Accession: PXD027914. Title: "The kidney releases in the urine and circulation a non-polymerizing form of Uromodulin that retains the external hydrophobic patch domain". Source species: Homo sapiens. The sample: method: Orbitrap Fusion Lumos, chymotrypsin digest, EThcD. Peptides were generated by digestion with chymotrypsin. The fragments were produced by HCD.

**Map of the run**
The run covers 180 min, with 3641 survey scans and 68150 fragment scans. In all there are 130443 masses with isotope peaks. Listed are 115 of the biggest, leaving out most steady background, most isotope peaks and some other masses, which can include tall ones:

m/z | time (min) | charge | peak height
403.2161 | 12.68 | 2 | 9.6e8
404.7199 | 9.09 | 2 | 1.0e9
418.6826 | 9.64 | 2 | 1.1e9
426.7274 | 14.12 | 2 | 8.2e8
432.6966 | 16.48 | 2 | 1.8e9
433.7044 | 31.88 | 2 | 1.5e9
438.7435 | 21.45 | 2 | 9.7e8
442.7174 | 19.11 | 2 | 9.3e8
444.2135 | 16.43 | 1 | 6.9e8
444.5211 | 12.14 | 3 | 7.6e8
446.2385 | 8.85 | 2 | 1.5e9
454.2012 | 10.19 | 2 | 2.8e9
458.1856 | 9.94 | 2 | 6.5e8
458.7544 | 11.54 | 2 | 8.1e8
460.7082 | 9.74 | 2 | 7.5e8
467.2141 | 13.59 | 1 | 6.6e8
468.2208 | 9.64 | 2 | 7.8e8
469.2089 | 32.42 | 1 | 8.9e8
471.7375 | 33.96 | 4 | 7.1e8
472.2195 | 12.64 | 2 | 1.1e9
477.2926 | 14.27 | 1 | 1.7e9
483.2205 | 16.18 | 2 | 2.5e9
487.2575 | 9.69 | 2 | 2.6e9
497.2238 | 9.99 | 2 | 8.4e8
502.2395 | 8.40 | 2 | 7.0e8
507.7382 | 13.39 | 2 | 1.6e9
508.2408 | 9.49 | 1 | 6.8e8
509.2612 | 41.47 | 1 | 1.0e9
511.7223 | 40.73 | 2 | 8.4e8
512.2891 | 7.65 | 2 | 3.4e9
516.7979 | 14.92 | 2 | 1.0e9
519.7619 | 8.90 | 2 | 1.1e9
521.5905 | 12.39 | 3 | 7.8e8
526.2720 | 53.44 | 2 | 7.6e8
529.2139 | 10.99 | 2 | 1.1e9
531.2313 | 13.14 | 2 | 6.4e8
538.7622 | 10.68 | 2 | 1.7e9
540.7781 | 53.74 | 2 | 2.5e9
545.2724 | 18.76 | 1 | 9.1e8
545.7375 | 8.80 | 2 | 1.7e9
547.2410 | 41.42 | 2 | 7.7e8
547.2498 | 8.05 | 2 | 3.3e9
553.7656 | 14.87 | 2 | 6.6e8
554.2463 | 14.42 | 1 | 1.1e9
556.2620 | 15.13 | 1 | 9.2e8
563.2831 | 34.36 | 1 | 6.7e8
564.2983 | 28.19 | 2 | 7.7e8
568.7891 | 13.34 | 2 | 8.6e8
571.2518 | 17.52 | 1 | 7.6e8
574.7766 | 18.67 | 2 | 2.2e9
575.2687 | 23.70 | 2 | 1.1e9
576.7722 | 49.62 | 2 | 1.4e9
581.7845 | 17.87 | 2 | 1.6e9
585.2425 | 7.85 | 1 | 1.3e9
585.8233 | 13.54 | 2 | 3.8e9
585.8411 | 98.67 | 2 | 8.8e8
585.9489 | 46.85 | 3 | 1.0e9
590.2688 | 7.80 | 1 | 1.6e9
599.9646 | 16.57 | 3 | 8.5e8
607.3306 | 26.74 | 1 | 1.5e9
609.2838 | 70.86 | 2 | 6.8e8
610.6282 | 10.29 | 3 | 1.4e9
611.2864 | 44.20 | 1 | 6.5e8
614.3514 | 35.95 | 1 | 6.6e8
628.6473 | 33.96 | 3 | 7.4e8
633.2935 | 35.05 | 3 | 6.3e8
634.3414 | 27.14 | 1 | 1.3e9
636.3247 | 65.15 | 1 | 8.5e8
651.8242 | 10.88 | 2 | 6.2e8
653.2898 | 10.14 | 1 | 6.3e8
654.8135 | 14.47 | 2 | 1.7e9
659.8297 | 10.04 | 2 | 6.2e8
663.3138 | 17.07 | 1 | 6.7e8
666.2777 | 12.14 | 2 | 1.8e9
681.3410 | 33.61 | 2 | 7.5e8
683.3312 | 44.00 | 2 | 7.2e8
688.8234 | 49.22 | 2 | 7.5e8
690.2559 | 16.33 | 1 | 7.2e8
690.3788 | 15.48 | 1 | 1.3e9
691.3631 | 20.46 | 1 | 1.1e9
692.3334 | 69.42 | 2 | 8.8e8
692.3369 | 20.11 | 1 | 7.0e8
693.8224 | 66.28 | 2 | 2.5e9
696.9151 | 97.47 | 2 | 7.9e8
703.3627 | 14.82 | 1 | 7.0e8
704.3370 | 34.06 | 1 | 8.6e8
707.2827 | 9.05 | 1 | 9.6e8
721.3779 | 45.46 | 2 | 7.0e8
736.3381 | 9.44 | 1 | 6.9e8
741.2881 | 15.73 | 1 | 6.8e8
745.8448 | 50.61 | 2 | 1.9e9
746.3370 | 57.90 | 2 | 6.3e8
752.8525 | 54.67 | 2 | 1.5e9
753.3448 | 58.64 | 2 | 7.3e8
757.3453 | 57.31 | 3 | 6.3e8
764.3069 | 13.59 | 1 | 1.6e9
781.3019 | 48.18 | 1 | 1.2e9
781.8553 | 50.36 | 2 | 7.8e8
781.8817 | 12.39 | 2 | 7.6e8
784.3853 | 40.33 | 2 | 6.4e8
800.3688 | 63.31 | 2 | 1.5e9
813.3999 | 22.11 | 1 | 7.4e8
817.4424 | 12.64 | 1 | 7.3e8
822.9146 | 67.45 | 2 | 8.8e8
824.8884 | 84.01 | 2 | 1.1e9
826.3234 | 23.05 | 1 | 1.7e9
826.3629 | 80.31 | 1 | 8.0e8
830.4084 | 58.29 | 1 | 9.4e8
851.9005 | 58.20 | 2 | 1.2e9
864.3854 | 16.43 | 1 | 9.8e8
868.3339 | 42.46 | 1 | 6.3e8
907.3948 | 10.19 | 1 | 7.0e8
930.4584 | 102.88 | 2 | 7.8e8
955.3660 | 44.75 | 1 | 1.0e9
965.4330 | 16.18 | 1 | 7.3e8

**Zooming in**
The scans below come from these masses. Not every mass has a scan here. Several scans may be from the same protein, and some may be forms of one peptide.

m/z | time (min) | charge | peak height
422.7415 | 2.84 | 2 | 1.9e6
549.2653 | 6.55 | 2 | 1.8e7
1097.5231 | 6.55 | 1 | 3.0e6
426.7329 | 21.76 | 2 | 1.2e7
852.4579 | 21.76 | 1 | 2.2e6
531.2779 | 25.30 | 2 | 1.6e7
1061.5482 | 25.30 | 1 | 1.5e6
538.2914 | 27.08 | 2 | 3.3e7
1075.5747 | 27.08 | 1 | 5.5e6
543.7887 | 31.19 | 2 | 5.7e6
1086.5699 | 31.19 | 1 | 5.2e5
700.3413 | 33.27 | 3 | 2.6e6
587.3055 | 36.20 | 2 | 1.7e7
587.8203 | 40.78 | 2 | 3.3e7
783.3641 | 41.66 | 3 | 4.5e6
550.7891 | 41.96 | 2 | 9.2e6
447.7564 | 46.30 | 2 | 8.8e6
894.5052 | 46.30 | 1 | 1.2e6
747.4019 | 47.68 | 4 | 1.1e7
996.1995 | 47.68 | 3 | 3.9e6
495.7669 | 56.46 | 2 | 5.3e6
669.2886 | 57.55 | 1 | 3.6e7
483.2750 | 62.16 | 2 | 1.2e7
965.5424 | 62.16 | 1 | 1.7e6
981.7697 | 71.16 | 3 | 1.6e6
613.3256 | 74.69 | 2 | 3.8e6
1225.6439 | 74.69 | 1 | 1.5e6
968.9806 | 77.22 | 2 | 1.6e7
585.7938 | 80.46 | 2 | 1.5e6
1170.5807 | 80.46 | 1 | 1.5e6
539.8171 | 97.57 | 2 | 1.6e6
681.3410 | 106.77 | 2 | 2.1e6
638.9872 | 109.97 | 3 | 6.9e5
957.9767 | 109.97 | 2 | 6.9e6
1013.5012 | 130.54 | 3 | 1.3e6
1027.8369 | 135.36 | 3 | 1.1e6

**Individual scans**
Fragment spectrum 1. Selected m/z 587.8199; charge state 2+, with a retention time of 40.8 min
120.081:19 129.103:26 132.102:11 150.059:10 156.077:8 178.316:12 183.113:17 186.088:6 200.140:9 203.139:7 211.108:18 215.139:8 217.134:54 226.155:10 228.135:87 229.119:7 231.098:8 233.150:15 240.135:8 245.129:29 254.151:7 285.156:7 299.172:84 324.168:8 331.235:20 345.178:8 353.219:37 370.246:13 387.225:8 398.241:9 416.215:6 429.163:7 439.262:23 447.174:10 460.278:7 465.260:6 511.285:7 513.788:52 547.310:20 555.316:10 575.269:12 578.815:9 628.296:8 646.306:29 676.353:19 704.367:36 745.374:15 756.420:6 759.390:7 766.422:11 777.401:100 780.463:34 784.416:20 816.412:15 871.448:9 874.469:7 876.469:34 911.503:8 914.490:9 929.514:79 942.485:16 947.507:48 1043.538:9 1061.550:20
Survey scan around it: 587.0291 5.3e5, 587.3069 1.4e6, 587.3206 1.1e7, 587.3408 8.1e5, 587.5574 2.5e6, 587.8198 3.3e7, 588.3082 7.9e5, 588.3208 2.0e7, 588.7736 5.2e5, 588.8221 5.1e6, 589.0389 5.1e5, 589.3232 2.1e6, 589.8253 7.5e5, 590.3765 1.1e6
Peptide call: LNAVTESEKAL
Match probability: 99%
Not ruled out: none in contention
From: a variant or close relative of Agrin (AGRN, O00468)
Matched peaks:
132.102 → y1
186.088 → int NA
200.140 → a2
203.139 → y2
211.108 → b2-NH3
228.135 → b2
231.098 → int TE
285.156 → int NAV
299.172 → b3
331.235 → y3
345.178 → int SEK
370.246 → a4
398.241 → b4
416.215 → int SEKA
447.174 → int TESE
460.278 → y4
547.310 → y5
578.815 → prec-H2O^2
676.353 → y6
759.390 → y7-H2O
777.401 → y7
876.469 → y8
947.507 → y9
1043.538 → b10
1061.550 → y10

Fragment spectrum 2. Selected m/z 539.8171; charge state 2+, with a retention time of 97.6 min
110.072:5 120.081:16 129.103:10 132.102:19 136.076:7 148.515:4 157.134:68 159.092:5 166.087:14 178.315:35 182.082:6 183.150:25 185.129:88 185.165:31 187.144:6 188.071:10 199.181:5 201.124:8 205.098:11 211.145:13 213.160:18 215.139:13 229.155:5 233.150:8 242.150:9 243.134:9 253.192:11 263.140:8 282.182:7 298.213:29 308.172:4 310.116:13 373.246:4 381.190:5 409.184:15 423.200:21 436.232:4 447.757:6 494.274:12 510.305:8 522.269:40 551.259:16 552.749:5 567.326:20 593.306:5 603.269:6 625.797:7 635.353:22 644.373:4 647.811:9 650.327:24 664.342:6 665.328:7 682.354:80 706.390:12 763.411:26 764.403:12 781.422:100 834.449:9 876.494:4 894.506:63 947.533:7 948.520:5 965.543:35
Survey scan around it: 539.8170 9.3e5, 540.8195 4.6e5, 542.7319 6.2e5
Peptide call: LAIVDGHLQL
Match probability: 99%
Not ruled out: none in contention
From: Agrin (AGRN, O00468)
Matched peaks:
110.072 → imm H
132.102 → y1
157.134 → a2
185.129 → b2
185.165 → int IV-CO
213.160 → int IV
242.150 → y2-H2O
243.134 → y2-NH3
298.213 → b3
308.172 → int GHL
310.116 → int DGH
373.246 → y3
409.184 → int VDGH
423.200 → int DGHL
436.232 → int GHLQ
447.757 → y8^2
510.305 → y4
567.326 → y5
664.342 → y6-H2O
665.328 → y6-NH3
682.354 → y6
706.390 → b7
763.411 → y7-H2O
764.403 → y7-NH3
781.422 → y7
876.494 → y8-H2O
894.506 → y8
947.533 → b9
948.520 → y9-NH3
965.543 → y9

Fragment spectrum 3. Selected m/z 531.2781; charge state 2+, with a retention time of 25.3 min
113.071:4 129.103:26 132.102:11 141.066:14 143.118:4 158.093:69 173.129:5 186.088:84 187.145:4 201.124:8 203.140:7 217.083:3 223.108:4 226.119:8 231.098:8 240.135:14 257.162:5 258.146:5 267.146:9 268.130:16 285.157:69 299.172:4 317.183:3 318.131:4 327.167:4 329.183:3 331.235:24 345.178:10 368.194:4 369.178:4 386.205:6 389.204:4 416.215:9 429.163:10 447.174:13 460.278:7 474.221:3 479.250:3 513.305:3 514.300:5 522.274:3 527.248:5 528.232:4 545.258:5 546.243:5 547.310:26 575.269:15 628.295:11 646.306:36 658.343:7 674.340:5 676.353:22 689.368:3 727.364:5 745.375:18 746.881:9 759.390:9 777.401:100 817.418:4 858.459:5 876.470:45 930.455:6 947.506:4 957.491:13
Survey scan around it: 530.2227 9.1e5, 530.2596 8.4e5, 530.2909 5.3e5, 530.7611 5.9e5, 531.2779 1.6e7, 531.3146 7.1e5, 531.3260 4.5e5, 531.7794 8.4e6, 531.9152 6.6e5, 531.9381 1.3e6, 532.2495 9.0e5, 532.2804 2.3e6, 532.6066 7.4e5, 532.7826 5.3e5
Relative to scan 1, the neutral mass is about 113.08 Da lighter. Recurring here: that scan's y2, y3, y4, y5, y6, y7, y8 and y9. Shifted by that mass: scan 1's b3 to 186.088 (b2 here), b4 to 285.157 (b3 here), b10 to 930.455 (b9 here).
Peptide call: NAVTESEKAL
Match probability: 99%
Not ruled out: none in contention
From: a variant or close relative of Agrin (AGRN, O00468)
Matched peaks:
132.102 → y1
158.093 → a2
173.129 → int VT-CO
186.088 → b2
201.124 → int VT
203.140 → y2
217.083 → int ES
231.098 → int TE
240.135 → int EK-H2O
257.162 → a3
258.146 → int EK
267.146 → b3-H2O
268.130 → b3-NH3
285.157 → b3
318.131 → int TES
327.167 → int SEK-H2O
329.183 → int EKA
331.235 → y3
345.178 → int SEK
368.194 → b4-H2O
369.178 → b4-NH3
386.205 → b4
389.204 → y7^2
416.215 → int SEKA
447.174 → int TESE
460.278 → y4
474.221 → int ESEK
522.274 → prec-H2O^2
547.310 → y5
658.343 → y6-H2O
676.353 → y6
759.390 → y7-H2O
777.401 → y7
858.459 → y8-H2O
876.470 → y8
930.455 → b9
947.506 → y9

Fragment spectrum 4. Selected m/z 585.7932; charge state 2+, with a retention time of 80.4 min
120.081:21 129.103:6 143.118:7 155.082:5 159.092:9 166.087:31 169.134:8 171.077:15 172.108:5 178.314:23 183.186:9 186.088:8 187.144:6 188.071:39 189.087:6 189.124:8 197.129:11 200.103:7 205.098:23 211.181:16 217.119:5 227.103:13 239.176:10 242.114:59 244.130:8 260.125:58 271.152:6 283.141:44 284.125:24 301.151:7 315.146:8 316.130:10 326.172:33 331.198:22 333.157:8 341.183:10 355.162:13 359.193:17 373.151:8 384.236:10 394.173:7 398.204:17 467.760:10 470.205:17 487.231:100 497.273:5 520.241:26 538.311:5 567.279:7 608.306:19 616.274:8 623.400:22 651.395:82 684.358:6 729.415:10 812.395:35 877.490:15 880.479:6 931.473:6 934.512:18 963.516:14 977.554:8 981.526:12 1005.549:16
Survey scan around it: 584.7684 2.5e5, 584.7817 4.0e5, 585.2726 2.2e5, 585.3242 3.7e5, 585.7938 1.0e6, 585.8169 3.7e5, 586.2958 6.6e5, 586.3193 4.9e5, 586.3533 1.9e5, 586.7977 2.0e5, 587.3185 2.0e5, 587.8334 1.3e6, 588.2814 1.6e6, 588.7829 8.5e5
Peptide call: TSAVPVEPGQW
Match probability: 99%
Not ruled out: none in contention
From: Agrin (AGRN, O00468)
Matched peaks:
159.092 → imm W
171.077 → b2-H2O
189.087 → b2
205.098 → y1
242.114 → b3-H2O
260.125 → b3
283.141 → int PGQ
284.125 → int EPG
315.146 → y2-H2O
316.130 → y2-NH3
326.172 → int PVE
331.198 → a4
333.157 → y2
341.183 → b4-H2O
359.193 → b4
373.151 → y3-NH3
470.205 → y4-NH3
487.231 → y4
608.306 → int PVEPGQ
616.274 → y5
684.358 → b7
812.395 → y7

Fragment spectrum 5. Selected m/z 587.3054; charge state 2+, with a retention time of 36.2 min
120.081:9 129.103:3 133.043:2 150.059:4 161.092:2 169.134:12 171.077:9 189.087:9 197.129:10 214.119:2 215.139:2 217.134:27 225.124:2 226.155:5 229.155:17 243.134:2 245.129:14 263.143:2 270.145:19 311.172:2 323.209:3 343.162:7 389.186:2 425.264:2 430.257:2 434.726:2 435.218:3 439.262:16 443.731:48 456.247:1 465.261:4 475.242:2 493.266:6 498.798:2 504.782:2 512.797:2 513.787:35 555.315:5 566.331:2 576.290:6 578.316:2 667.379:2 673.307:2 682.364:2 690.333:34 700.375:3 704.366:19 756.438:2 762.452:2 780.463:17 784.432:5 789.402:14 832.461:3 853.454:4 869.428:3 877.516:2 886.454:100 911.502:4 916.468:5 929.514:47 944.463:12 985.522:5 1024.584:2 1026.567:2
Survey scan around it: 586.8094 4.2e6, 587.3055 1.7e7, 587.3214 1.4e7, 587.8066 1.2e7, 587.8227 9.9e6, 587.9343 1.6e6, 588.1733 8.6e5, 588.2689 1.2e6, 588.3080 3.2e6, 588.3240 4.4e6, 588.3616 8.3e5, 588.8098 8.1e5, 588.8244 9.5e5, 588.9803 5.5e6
Peptide call: STVPVNTNRW
Match probability: 99%
Not ruled out: none in contention
From: Agrin (AGRN, O00468)
Matched peaks:
161.092 → a2
169.134 → int VP-CO
171.077 → b2-H2O
189.087 → b2
197.129 → int VP
214.119 → int VN
270.145 → b3-H2O
311.172 → int PVN
434.726 → y7-H2O^2
435.218 → y7-NH3^2
443.731 → y7^2
475.242 → y3
493.266 → y8^2
576.290 → y4
673.307 → y5-NH3
682.364 → int PVNTNR
690.333 → y5
789.402 → y6
869.428 → y7-NH3
886.454 → y7
985.522 → y8

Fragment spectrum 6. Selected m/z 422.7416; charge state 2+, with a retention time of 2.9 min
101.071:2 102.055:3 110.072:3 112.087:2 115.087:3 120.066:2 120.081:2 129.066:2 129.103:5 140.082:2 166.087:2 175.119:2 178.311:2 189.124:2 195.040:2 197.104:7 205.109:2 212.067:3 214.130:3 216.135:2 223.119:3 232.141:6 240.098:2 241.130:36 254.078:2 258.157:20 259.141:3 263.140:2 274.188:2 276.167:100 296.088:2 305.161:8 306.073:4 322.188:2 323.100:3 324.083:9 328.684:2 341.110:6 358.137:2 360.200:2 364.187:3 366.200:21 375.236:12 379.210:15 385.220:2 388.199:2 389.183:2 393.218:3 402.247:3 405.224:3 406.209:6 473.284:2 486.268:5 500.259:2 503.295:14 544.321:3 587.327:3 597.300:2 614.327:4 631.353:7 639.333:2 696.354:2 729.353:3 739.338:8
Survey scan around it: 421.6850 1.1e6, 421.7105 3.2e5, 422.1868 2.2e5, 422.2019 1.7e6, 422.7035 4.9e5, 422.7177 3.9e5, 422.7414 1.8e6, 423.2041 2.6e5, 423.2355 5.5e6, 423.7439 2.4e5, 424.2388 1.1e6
Peptide call: GRSGAARGL
Match probability: 85%
Not ruled out: none in contention
From: Agrin (AGRN, O00468)
Matched peaks:
112.087 → imm R-NH3
189.124 → y2
197.104 → b2-NH3
214.130 → b2
328.684 → b7^2
500.259 → b6
544.321 → y6
614.327 → y7-NH3
631.353 → y7
639.333 → b7-NH3
696.354 → b8-NH3

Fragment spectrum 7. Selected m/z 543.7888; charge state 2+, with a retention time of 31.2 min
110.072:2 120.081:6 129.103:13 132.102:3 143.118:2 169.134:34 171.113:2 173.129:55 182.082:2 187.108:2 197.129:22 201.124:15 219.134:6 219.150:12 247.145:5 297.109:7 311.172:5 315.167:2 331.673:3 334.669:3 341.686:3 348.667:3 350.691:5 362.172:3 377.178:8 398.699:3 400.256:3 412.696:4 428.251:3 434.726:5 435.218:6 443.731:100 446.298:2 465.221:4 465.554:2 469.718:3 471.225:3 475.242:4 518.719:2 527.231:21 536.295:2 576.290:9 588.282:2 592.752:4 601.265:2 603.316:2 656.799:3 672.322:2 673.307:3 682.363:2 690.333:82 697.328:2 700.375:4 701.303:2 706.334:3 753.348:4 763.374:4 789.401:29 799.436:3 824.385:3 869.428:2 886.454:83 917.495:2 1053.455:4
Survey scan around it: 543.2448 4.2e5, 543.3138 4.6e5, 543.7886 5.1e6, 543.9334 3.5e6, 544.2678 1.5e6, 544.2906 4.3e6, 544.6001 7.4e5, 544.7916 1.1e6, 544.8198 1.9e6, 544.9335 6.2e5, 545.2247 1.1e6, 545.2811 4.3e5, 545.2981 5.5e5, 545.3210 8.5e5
Against scan 5, the neutral mass is about 87.03 Da lighter. Recurring here: scan 5's y3, y4, y5, y6, y7 and y7^2.
Peptide call: TVPVNTNRW
Match probability: 99%
Not ruled out: none in contention
From: Agrin (AGRN, O00468)
Matched peaks:
169.134 → int VP-CO
173.129 → a2
197.129 → int VP
201.124 → b2
311.172 → int PVN
315.167 → int VNT
434.726 → y7-H2O^2
435.218 → y7-NH3^2
443.731 → y7^2
475.242 → y3
576.290 → y4
672.322 → y5-H2O
673.307 → y5-NH3
682.363 → int PVNTNR
690.333 → y5
789.401 → y6
869.428 → y7-NH3
886.454 → y7

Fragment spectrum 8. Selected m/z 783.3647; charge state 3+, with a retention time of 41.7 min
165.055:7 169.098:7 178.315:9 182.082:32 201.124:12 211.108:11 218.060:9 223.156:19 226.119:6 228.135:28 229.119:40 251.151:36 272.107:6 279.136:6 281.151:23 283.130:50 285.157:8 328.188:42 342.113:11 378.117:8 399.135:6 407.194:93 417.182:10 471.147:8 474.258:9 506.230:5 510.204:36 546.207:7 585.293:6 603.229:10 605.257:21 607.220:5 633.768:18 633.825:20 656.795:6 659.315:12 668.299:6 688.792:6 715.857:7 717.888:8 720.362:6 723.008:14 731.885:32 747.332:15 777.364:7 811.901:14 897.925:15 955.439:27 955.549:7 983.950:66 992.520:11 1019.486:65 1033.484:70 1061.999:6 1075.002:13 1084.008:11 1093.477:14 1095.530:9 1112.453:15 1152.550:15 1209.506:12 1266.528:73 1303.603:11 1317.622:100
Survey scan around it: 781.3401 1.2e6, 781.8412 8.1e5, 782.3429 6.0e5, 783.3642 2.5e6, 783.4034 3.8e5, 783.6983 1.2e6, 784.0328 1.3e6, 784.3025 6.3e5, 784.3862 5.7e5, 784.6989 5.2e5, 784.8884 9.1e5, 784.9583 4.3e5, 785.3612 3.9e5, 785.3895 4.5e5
Peptide call: LRPESC(cam)PARQAPVC(cam)GDDGVTY
Match probability: 90%
Not ruled out: none in contention
From: Agrin (AGRN, O00468)
Matched peaks:
182.082 → y1
283.130 → y2
633.825 → b11^2
731.885 → b13^2
777.364 → prec-H2O^3
811.901 → b14^2
897.925 → b16^2
955.439 → b17^2
983.950 → b18^2
1033.484 → b19^2
1075.002 → b20-H2O^2
1084.008 → b20^2

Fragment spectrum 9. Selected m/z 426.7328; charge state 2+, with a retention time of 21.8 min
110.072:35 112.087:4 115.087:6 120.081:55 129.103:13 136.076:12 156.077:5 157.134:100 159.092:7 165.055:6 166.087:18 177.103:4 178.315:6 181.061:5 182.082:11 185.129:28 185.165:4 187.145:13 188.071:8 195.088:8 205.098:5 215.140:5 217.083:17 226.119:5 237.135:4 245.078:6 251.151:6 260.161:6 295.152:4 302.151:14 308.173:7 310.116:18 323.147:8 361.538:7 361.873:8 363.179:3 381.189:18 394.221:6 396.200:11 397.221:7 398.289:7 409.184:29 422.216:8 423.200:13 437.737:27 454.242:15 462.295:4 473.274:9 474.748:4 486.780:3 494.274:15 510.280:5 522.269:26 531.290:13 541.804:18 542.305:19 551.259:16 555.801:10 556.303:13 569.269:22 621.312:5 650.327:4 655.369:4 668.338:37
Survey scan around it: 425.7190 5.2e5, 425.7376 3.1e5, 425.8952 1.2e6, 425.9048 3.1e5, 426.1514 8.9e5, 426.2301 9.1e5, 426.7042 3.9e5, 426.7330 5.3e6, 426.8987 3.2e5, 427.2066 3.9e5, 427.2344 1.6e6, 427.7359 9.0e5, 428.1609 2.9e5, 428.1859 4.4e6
Peptide call: AIVDGHLQ
Match probability: 99%
Not ruled out: none in contention
From: Agrin (AGRN, O00468)
Matched peaks:
110.072 → imm H
157.134 → a2
185.129 → b2
260.161 → y2
308.173 → int GHL
310.116 → int DGH
397.221 → y3
409.184 → int VDGH
423.200 → int DGHL
454.242 → y4
551.259 → y5-H2O
569.269 → y5
650.327 → y6-H2O
668.338 → y6

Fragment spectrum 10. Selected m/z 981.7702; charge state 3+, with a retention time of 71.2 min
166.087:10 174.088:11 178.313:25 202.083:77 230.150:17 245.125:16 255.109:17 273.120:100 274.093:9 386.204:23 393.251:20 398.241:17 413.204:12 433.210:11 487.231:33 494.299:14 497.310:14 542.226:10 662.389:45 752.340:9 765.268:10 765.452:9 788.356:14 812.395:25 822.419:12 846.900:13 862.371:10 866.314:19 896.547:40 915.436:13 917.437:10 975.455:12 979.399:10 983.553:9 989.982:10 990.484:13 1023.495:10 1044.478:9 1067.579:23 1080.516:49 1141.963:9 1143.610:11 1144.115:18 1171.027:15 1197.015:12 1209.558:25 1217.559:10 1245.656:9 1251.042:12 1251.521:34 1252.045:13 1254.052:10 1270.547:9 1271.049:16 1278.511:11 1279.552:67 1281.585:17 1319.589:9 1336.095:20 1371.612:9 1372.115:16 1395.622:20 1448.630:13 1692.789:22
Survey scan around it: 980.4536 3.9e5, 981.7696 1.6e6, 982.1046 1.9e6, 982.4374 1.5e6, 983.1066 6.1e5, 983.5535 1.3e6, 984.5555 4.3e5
Peptide call: NSALGC(cam)C(cam)SDGKTPSLDAEGSNC(cam)PATKVF
Match probability: 99%
Not ruled out: none in contention
From: Agrin (AGRN, O00468)
Matched peaks:
166.087 → y1
174.088 → a2
202.083 → b2
230.150 → int KT
245.125 → a3
255.109 → b3-H2O
273.120 → b3
386.204 → b4
393.251 → y3
398.241 → int PATK
413.204 → int PSLD
494.299 → y4
497.310 → int PATKV
662.389 → y6
822.419 → y7
846.900 → y16^2
989.982 → y19^2
990.484 → y19^2 iso1
1023.495 → y9
1080.516 → y10
1171.027 → y22^2
1209.558 → y11
1251.042 → y23^2
1251.521 → b12
1270.547 → y24-H2O^2
1271.049 → y24-NH3^2
1279.552 → y24^2
1336.095 → y25^2
1371.612 → y26^2
1372.115 → y26^2 iso1
1395.622 → y13
1692.789 → y16

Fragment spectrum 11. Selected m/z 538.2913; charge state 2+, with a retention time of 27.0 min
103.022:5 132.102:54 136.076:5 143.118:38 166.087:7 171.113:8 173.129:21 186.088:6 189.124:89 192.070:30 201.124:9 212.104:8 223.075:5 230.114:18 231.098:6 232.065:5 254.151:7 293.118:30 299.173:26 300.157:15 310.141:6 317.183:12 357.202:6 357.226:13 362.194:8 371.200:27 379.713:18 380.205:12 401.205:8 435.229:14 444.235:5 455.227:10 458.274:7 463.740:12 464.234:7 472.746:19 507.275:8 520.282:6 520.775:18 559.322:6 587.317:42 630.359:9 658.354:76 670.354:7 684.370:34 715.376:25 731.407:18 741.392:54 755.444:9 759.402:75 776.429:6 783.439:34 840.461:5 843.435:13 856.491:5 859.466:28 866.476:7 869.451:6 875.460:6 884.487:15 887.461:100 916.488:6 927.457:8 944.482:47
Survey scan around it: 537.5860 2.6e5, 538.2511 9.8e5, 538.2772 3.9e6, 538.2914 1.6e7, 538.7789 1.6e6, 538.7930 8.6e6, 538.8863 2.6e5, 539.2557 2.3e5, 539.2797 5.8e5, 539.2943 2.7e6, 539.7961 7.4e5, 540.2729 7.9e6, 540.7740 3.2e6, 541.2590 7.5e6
Peptide call: SLRTEATQGL
Match probability: 99%
Not ruled out: none in contention
From: Agrin (AGRN, O00468)
Matched peaks:
132.102 → y1
171.113 → y2-H2O
173.129 → a2
186.088 → int QG
189.124 → y2
201.124 → b2
212.104 → int TQ-H2O
230.114 → int TQ
231.098 → int TE
299.173 → y3-H2O
300.157 → y3-NH3
317.183 → y3
357.226 → b3
371.200 → b7-H2O^2
380.205 → b7^2
401.205 → y4-NH3
435.229 → b8-H2O^2
444.235 → b8^2
458.274 → b4
463.740 → b9-H2O^2
464.234 → b9-NH3^2
472.746 → b9^2
559.322 → a5
587.317 → b5
630.359 → a6
658.354 → b6
731.407 → a7
741.392 → b7-H2O
759.402 → b7
859.466 → a8
869.451 → b8-H2O
875.460 → y8
887.461 → b8
916.488 → a9
927.457 → b9-NH3
944.482 → b9

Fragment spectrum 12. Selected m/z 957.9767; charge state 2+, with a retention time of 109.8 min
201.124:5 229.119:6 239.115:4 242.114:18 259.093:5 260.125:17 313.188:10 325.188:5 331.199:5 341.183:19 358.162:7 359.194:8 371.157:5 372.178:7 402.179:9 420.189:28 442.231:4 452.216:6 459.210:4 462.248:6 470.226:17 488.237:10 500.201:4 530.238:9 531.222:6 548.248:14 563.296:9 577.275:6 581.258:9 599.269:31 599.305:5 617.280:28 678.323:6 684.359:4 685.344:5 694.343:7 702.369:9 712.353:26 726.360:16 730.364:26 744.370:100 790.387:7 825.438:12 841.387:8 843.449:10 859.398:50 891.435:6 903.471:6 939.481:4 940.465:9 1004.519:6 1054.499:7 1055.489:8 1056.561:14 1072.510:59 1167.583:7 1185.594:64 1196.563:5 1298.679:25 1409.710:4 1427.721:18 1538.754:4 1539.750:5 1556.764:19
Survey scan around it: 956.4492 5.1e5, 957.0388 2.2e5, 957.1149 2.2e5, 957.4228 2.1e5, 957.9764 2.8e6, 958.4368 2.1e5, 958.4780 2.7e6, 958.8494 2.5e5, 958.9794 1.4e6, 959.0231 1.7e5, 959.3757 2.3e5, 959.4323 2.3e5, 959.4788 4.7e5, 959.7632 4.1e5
Peptide call: TGTVEEILNVDPVQHTY
Match probability: 99%
Not ruled out: none in contention
From: Agrin (AGRN, O00468)
Matched peaks:
201.124 → int TV
229.119 → int VE
239.115 → int HT
242.114 → b3-H2O
259.093 → int EE
260.125 → b3
325.188 → int PVQ
331.199 → a4
341.183 → b4-H2O
358.162 → int VEE
359.194 → b4
372.178 → int EEI
402.179 → y3-H2O
420.189 → y3
442.231 → int LNVD
459.210 → int TVEE
462.248 → int PVQH
470.226 → b5-H2O
488.237 → b5
530.238 → y4-H2O
531.222 → y4-NH3
548.248 → y4
563.296 → int PVQHT
599.269 → b6-H2O
617.280 → b6
702.369 → a7
712.353 → b7-H2O
726.360 → y6-H2O
730.364 → b7
744.370 → y6
825.438 → b8-H2O
841.387 → y7-H2O
843.449 → b8
859.398 → y7
939.481 → b9-H2O
940.465 → b9-NH3
1054.499 → y9-H2O
1055.489 → y9-NH3
1056.561 → b10
1072.510 → y9
1167.583 → y10-H2O
1185.594 → y10
1298.679 → y11
1409.710 → y12-H2O
1427.721 → y12
1538.754 → y13-H2O
1539.750 → y13-NH3
1556.764 → y13

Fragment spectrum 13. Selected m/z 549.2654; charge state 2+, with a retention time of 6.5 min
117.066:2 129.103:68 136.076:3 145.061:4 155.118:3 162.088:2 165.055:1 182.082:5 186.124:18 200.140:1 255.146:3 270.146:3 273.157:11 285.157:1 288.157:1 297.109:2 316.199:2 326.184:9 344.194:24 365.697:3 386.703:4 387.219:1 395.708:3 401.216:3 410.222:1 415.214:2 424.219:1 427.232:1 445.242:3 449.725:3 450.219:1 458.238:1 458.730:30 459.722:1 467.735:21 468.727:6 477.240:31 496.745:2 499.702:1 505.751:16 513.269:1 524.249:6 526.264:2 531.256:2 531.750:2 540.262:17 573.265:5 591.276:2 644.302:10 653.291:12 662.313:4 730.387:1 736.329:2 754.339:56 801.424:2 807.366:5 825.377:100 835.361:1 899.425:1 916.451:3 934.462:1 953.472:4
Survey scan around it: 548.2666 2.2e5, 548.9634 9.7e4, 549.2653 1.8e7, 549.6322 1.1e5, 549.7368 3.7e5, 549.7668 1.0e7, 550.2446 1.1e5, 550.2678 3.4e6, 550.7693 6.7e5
Peptide call: SGKATERADY
Match probability: 99%
Not ruled out: none in contention
From: Agrin (AGRN, O00468)
Matched peaks:
117.066 → a2
136.076 → imm Y
145.061 → b2
182.082 → y1
186.124 → int GK
200.140 → int KA
255.146 → b3-H2O
273.157 → b3
297.109 → y2
316.199 → a4
326.184 → b4-H2O
344.194 → b4
365.697 → b7^2
401.216 → b8^2
427.232 → b5-H2O
445.242 → b5
449.725 → b9-H2O^2
450.219 → b9-NH3^2
458.238 → int ATER
458.730 → b9^2
468.727 → y8-NH3^2
477.240 → y8^2
496.745 → y9-H2O^2
505.751 → y9^2
524.249 → y4
540.262 → prec-H2O^2
653.291 → y5
730.387 → b7
736.329 → y6-H2O
754.339 → y6
801.424 → b8
807.366 → y7-H2O
825.377 → y7
899.425 → b9-NH3
916.451 → b9
953.472 → y8

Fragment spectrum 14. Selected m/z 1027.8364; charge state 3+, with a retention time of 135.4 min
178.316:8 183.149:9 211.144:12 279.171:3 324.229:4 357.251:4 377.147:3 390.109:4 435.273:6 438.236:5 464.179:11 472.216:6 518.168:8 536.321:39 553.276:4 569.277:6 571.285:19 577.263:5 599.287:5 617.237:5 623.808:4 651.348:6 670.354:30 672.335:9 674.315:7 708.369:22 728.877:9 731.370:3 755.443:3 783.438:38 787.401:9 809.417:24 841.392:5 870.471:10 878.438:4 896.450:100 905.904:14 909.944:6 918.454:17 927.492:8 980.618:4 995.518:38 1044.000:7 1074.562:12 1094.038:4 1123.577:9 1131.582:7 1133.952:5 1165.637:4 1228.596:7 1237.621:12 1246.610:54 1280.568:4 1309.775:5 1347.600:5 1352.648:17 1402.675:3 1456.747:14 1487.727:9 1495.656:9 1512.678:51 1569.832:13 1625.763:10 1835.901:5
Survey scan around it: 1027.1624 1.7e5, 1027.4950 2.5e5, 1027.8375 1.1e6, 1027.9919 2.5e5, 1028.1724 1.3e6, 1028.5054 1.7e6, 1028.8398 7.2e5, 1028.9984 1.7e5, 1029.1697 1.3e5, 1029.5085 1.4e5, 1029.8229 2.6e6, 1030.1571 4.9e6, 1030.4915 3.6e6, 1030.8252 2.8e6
Peptide call: DGGNKVVISGFGDPLIC(cam)DNQVSTGDTRIF
Match probability: 99%
Not ruled out: none in contention
From: Agrin (AGRN, O00468)
Matched peaks:
183.149 → int PL-CO
211.144 → int PL
279.171 → y2
324.229 → int PLI
377.147 → int GFGD
390.109 → int C(cam)DN
435.273 → y3
472.216 → b5
518.168 → int C(cam)DNQ
536.321 → y4
553.276 → b6-H2O
571.285 → b6
599.287 → int PLIC(cam)D
623.808 → b13^2
651.348 → y5
670.354 → b7
672.335 → b14^2
708.369 → y6
728.877 → b15^2
755.443 → a8
783.438 → b8
809.417 → y7
870.471 → b9
878.438 → y8-H2O
896.450 → y8
909.944 → y16-NH3^2
918.454 → y16^2
927.492 → b10
995.518 → y9
1044.000 → b20^2
1074.562 → b11
1123.577 → y10
1131.582 → b12
1228.596 → b13-H2O
1237.621 → y11
1246.610 → b13
1352.648 → y12
1456.747 → b15
1495.656 → y13-NH3
1512.678 → y13
1569.832 → b16
1625.763 → y14
1835.901 → y16

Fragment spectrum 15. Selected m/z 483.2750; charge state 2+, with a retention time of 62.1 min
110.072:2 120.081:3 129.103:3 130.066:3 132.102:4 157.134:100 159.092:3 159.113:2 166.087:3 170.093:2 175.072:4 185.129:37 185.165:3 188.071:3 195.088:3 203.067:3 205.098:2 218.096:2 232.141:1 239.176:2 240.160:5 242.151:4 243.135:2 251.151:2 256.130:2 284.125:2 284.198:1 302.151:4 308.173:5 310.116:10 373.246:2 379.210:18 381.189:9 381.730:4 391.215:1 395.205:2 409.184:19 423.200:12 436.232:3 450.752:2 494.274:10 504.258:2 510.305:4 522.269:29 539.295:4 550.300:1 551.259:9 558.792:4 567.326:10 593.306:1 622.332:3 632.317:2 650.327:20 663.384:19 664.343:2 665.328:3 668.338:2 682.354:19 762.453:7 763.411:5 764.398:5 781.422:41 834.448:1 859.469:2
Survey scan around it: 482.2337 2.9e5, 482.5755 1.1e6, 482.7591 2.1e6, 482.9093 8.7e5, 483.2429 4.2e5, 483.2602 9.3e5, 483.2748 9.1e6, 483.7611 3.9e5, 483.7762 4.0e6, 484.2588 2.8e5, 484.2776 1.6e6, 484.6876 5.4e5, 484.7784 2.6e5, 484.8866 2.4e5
Compared with scan 2, the neutral mass is about 113.08 Da lighter. Shared peaks include scan 2's y1, y3, y4, y5, y6 and y7. Moved by the same mass, divided by the ion's charge: that scan's b3 to 185.129 (b2 here), b7 to 593.306 (b6 here), b9 to 834.448 (b8 here), y8^2 to 391.215 (y7^2 here).
Peptide call: AIVDGHLQL
Match probability: 99%
Not ruled out: none in contention
From: Agrin (AGRN, O00468)
Matched peaks:
110.072 → imm H
132.102 → y1
157.134 → a2
185.129 → b2
195.088 → int GH
242.151 → y2-H2O
243.135 → y2-NH3
251.151 → int HL
284.198 → b3
308.173 → int GHL
310.116 → int DGH
373.246 → y3
379.210 → int HLQ
391.215 → y7^2
409.184 → int VDGH
423.200 → int DGHL
436.232 → int GHLQ
510.305 → y4
550.300 → y5-NH3
567.326 → y5
593.306 → b6
664.343 → y6-H2O
665.328 → y6-NH3
682.354 → y6
763.411 → y7-H2O
764.398 → y7-NH3
781.422 → y7
834.448 → b8

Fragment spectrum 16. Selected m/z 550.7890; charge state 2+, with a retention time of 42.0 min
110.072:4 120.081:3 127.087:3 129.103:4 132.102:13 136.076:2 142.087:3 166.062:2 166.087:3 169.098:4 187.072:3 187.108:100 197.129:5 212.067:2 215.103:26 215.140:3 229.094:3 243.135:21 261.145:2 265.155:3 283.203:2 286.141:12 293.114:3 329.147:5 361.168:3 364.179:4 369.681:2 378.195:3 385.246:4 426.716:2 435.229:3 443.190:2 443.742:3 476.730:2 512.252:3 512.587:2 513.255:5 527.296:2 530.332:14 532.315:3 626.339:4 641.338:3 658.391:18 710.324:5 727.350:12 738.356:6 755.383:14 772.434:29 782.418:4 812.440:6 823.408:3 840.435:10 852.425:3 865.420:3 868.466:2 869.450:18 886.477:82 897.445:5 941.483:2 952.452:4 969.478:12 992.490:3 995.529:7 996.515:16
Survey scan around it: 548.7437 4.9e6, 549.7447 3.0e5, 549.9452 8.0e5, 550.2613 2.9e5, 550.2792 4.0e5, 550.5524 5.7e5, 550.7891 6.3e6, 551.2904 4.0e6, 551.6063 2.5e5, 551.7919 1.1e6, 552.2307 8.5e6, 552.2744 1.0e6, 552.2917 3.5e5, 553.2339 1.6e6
Peptide call: DVNNQRLEL
Match probability: 99%
Not ruled out: none in contention
From: Agrin (AGRN, O00468)
Matched peaks:
132.102 → y1
187.108 → a2
215.103 → b2
229.094 → int NN
243.135 → y2-H2O
261.145 → y2
329.147 → b3
364.179 → b6^2
435.229 → y7-NH3^2
443.190 → b4
443.742 → y7^2
476.730 → b8-NH3^2
513.255 → int NNQR
527.296 → int QRLE
530.332 → y4
658.391 → y5
710.324 → b6-NH3
727.350 → b6
772.434 → y6
812.440 → a7
823.408 → b7-NH3
840.435 → b7
868.466 → y7-H2O
869.450 → y7-NH3
886.477 → y7
941.483 → a8
952.452 → b8-NH3
969.478 → b8

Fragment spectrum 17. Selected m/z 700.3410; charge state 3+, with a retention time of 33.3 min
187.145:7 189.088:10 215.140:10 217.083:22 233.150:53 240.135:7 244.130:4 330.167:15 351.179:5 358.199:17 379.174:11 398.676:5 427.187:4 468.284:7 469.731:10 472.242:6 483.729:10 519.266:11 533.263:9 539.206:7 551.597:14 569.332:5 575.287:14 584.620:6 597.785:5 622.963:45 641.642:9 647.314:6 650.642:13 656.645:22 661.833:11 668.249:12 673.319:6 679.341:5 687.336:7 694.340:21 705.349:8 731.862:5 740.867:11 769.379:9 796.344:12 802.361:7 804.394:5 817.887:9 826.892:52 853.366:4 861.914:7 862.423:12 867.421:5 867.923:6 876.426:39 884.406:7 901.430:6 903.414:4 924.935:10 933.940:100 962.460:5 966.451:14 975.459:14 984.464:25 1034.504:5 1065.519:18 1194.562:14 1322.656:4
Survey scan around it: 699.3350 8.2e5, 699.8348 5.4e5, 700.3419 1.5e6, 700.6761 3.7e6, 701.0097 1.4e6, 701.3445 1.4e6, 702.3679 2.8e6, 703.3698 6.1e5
Peptide call: SGPHC(cam)EKGLVEKSAGDVDTL
Match probability: 99%
Not ruled out: none in contention
From: Agrin (AGRN, O00468)
Matched peaks:
189.088 → int DT-CO
215.140 → y2-H2O
217.083 → int DT
233.150 → y2
330.167 → y3-H2O
351.179 → a4
379.174 → b4
398.676 → b7^2
427.187 → b8^2
483.729 → b9^2
533.263 → b10^2
539.206 → b5
597.785 → b11^2
661.833 → b12^2
668.249 → b6
694.340 → prec-H2O^3
705.349 → b13^2
731.862 → b14-H2O^2
740.867 → b14^2
769.379 → b15^2
796.344 → b7
817.887 → b16-H2O^2
826.892 → b16^2
853.366 → b8
867.421 → b17-H2O^2
867.923 → b17-H2O^2 iso1
876.426 → b17^2
924.935 → b18-H2O^2
933.940 → b18^2
966.451 → b9
975.459 → b19-H2O^2
984.464 → b19^2
1034.504 → y10
1065.519 → b10
1194.562 → b11
1322.656 → b12

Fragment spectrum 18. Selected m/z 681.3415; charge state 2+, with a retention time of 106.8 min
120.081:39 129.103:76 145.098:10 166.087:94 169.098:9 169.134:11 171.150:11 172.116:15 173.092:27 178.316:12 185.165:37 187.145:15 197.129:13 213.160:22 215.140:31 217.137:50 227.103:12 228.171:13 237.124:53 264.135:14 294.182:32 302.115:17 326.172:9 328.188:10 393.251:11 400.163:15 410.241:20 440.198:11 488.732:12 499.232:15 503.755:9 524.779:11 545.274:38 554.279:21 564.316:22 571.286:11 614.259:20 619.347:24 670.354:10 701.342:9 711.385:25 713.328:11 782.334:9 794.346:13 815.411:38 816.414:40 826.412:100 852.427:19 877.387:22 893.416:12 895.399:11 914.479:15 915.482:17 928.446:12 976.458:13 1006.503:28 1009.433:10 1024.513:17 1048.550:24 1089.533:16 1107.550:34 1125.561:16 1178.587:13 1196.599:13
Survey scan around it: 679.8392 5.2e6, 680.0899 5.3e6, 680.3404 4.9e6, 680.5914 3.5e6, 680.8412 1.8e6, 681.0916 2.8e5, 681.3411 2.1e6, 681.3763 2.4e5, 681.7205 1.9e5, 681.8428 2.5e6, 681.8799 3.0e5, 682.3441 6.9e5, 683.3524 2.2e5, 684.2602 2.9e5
Peptide call: IVDVHFDPTTAF
Match probability: 99%
Not ruled out: none in contention
From: Agrin (AGRN, O00468)
Matched peaks:
120.081 → imm F
166.087 → y1
185.165 → a2
213.160 → b2
237.124 → y2
328.188 → b3
400.163 → int HFD
499.232 → int DVHF
503.755 → b9-H2O^2
554.279 → b10-H2O^2
564.316 → b5
711.385 → b6
826.412 → b7
1006.503 → b9-H2O
1024.513 → b9
1107.550 → b10-H2O
1125.561 → b10
1178.587 → b11-H2O
1196.599 → b11

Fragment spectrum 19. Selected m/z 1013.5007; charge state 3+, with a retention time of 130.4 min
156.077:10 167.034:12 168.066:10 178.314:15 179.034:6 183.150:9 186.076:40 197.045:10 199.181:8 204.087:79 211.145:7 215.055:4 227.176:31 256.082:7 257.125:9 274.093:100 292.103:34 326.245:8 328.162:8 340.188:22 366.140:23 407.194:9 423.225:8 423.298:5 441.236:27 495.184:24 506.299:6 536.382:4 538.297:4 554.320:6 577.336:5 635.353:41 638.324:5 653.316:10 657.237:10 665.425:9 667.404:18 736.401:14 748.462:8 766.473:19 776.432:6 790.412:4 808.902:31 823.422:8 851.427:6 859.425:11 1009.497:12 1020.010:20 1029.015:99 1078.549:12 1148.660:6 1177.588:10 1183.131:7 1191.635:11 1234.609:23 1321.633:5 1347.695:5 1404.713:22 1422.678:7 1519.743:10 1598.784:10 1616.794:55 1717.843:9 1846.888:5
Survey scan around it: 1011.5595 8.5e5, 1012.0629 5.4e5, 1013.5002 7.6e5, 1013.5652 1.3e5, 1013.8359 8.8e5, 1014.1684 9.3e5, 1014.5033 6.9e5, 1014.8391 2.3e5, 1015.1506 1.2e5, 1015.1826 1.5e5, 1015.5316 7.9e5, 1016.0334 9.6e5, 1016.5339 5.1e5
Peptide call: TC(cam)SC(cam)PAGRGGAVC(cam)EKVLGAPVPAFEGRSF as its M+1 isotope
Match probability: 60%
Not ruled out: ERSLTGTWDLSM(ox)LHRWSWRTGPGRH [5%]
From: Agrin (AGRN, O00468), if the peptide is right
Matched peaks, taking the likeliest candidate:
407.194 → y7^2
1009.497 → y9
1177.588 → y11
1234.609 → y12
1347.695 → y13
1846.888 → y17-NH3

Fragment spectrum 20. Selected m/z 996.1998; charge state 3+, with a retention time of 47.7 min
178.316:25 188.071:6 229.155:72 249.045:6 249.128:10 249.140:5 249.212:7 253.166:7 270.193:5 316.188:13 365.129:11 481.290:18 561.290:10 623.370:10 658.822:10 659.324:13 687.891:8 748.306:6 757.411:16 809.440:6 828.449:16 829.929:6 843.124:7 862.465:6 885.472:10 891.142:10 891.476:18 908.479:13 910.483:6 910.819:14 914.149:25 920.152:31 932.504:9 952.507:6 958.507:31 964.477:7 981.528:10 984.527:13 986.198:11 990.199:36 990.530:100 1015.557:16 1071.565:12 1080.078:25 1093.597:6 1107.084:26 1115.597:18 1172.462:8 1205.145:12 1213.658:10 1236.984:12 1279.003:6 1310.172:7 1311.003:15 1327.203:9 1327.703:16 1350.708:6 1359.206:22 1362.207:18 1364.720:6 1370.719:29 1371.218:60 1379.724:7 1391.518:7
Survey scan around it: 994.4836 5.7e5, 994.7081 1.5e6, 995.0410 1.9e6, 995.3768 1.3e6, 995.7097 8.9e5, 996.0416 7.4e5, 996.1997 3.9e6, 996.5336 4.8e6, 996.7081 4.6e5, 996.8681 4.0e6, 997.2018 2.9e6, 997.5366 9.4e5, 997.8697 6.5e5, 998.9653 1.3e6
Peptide call: LRVVAHREQREGSLQVGNEAPVTGSSPL
Match probability: 90%
Not ruled out: none in contention
From: Agrin (AGRN, O00468)
Matched peaks:
229.155 → y2
253.166 → b2-NH3
270.193 → b2
316.188 → y3
481.290 → b8^2
561.290 → y6
623.370 → b10^2
687.891 → b11^2
757.411 → y8
828.449 → y9
958.507 → y27^3
990.199 → prec-H2O^3
990.530 → prec-NH3^3
1015.557 → b18^2
1071.565 → b19-NH3^2
1080.078 → b19^2
1107.084 → b20-NH3^2
1115.597 → b20^2
1205.145 → b22-NH3^2
1213.658 → b22^2
1327.203 → b25-H2O^2
1327.703 → b25-NH3^2
1359.206 → y26^2
1370.719 → b26-H2O^2
1371.218 → b26-NH3^2
1379.724 → b26^2

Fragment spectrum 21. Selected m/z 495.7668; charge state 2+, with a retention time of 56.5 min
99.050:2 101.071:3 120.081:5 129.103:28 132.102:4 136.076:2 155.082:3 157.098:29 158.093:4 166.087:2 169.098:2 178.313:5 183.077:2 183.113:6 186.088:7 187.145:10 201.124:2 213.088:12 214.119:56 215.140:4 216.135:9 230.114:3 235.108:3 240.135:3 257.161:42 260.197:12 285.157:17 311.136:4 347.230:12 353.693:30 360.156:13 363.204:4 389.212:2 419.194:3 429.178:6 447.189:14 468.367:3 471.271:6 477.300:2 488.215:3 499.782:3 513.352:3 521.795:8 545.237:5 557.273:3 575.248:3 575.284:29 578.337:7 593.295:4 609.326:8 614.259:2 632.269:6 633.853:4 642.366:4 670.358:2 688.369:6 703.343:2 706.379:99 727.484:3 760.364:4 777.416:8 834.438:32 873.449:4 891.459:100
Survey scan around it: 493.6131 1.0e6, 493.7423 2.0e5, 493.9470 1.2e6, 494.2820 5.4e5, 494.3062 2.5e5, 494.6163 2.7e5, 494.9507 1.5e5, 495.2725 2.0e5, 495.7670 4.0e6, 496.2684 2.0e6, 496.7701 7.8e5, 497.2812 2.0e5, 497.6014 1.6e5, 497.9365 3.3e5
Peptide call: VGGAPDFSKL
Match probability: 99%
Not ruled out: none in contention
From: Agrin (AGRN, O00468)
Matched peaks:
120.081 → imm F
129.103 → a2
132.102 → y1
157.098 → b2
169.098 → int AP
186.088 → int GGA
213.088 → int PD
214.119 → b3
216.135 → int SK
235.108 → int FS
257.161 → a4
260.197 → y2
285.157 → b4
347.230 → y3
353.693 → y6^2
360.156 → int PDF
363.204 → int FSK
389.212 → y7^2
447.189 → int PDFS
575.284 → int PDFSK
609.326 → y5
688.369 → y6-H2O
706.379 → y6
777.416 → y7
834.438 → y8
873.449 → y9-H2O
891.459 → y9

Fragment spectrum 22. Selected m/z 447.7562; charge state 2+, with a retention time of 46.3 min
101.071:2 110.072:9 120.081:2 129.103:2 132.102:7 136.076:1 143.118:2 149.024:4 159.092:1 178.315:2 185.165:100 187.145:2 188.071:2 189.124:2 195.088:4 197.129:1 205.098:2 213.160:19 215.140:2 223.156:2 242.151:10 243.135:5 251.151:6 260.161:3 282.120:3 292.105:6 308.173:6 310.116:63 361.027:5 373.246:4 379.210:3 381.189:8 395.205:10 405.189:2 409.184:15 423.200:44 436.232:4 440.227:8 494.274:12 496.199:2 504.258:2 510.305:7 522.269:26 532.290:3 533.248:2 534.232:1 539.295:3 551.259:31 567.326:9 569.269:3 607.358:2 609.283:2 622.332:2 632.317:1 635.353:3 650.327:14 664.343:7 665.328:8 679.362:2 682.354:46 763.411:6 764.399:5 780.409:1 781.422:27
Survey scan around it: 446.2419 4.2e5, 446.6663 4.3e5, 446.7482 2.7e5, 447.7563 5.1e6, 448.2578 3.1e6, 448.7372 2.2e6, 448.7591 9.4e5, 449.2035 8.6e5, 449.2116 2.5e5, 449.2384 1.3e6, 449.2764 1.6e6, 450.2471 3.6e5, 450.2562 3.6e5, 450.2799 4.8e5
Relative to scan 15, the neutral mass is about 71.04 Da lighter. The peaks in common include scan 15's y1, y3, y4, y5, y6 and y7. Moved by the same mass: scan 15's b3 to 213.160 (b2 here), b6 to 522.269 (b5 here), b8 to 763.411 (b7 here).
Peptide call: IVDGHLQL
Match probability: 99%
Not ruled out: none in contention
From: Agrin (AGRN, O00468)
Matched peaks:
101.071 → imm Q
110.072 → imm H
132.102 → y1
185.165 → a2
195.088 → int GH
213.160 → b2
223.156 → int HL-CO
242.151 → y2-H2O
243.135 → y2-NH3
251.151 → int HL
260.161 → y2
308.173 → int GHL
310.116 → int DGH
373.246 → y3
379.210 → int HLQ
409.184 → int VDGH
423.200 → int DGHL
436.232 → int GHLQ
494.274 → a5
504.258 → b5-H2O
510.305 → y4
522.269 → b5
567.326 → y5
607.358 → a6
635.353 → b6
664.343 → y6-H2O
665.328 → y6-NH3
682.354 → y6
763.411 → b7
764.399 → y7-NH3
781.422 → y7

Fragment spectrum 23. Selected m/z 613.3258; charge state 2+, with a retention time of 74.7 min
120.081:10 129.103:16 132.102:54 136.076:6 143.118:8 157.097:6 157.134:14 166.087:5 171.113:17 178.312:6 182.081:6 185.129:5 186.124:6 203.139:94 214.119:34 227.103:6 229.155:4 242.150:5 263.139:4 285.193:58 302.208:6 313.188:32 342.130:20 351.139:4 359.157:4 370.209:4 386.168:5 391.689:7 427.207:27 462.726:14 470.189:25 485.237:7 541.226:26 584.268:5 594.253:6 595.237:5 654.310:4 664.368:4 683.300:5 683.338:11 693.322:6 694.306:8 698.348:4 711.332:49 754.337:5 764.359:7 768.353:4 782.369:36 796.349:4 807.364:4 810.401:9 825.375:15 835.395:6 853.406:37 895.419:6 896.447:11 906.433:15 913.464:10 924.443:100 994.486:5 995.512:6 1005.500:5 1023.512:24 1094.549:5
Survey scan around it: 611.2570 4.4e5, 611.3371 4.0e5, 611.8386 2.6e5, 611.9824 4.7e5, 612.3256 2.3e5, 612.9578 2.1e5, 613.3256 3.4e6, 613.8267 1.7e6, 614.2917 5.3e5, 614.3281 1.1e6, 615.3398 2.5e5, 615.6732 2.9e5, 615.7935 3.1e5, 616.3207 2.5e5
Peptide call: VGGVPEDQAAVAL
Match probability: 99%
Not ruled out: none in contention
From: Agrin (AGRN, O00468)
Matched peaks:
129.103 → a2
132.102 → y1
143.118 → int AV-CO
157.097 → b2
171.113 → int AV
185.129 → y2-H2O
186.124 → a3
203.139 → y2
214.119 → b3
227.103 → int PE
242.150 → int AAV
285.193 → a4
302.208 → y3
313.188 → b4
342.130 → int PED
370.209 → int QAAV
386.168 → int DQAA
470.189 → int PEDQ
541.226 → int PEDQA
654.310 → b7
764.359 → b8-H2O
782.369 → b8
835.395 → b9-H2O
853.406 → b9
896.447 → a10
906.433 → b10-H2O
913.464 → y9
924.443 → b10
995.512 → y10-NH3
1005.500 → b11-H2O
1023.512 → b11
1094.549 → b12

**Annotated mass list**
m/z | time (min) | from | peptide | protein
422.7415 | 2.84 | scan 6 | GRSGAARGL | AGRN
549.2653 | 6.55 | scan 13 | SGKATERADY | AGRN
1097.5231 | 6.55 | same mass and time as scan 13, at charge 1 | SGKATERADY | AGRN
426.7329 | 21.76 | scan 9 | AIVDGHLQ | AGRN
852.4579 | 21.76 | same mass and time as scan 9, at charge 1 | AIVDGHLQ | AGRN
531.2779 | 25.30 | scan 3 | NAVTESEKAL | a variant or close relative of AGRN
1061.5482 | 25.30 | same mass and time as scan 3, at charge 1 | NAVTESEKAL | a variant or close relative of AGRN
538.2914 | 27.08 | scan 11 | SLRTEATQGL | AGRN
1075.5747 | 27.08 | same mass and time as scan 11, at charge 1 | SLRTEATQGL | AGRN
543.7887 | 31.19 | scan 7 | TVPVNTNRW | AGRN
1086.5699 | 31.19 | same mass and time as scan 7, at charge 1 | TVPVNTNRW | AGRN
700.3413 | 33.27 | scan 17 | SGPHC(cam)EKGLVEKSAGDVDTL | AGRN
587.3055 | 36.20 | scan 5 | STVPVNTNRW | AGRN
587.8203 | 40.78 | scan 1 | LNAVTESEKAL | a variant or close relative of AGRN
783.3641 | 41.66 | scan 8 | LRPESC(cam)PARQAPVC(cam)GDDGVTY | AGRN
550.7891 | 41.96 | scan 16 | DVNNQRLEL | AGRN
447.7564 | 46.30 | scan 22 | IVDGHLQL | AGRN
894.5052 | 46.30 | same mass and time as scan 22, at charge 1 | IVDGHLQL | AGRN
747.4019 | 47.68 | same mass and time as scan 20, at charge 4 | LRVVAHREQREGSLQVGNEAPVTGSSPL | AGRN
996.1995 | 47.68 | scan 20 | LRVVAHREQREGSLQVGNEAPVTGSSPL | AGRN
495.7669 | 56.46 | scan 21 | VGGAPDFSKL | AGRN
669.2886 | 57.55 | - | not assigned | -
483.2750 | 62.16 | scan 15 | AIVDGHLQL | AGRN
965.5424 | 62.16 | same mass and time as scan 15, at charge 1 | AIVDGHLQL | AGRN
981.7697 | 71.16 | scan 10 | NSALGC(cam)C(cam)SDGKTPSLDAEGSNC(cam)PATKVF | AGRN
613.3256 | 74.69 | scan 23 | VGGVPEDQAAVAL | AGRN
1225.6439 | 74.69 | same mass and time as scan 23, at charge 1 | VGGVPEDQAAVAL | AGRN
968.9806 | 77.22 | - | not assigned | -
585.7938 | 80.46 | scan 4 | TSAVPVEPGQW | AGRN
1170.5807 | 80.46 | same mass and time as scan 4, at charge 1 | TSAVPVEPGQW | AGRN
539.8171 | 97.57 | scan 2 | LAIVDGHLQL | AGRN
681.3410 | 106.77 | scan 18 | IVDVHFDPTTAF | AGRN
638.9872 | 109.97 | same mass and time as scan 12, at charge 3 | TGTVEEILNVDPVQHTY | AGRN
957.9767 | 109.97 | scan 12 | TGTVEEILNVDPVQHTY | AGRN
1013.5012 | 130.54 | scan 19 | TC(cam)SC(cam)PAGRGGAVC(cam)EKVLGAPVPAFEGRSF as its M+1 isotope (uncertain) | AGRN, if the peptide is right
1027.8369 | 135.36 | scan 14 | DGGNKVVISGFGDPLIC(cam)DNQVSTGDTRIF | AGRN

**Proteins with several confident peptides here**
- Scans 1, 2, 3, 4, 5, 6, 7, 8, 9, 10, 11, 12, 13, 14, 15, 16, 17, 18, 20, 21, 22 and 23: 22 peptides of Agrin (AGRN, O00468) or of its close relatives. Scan 19 may belong here too.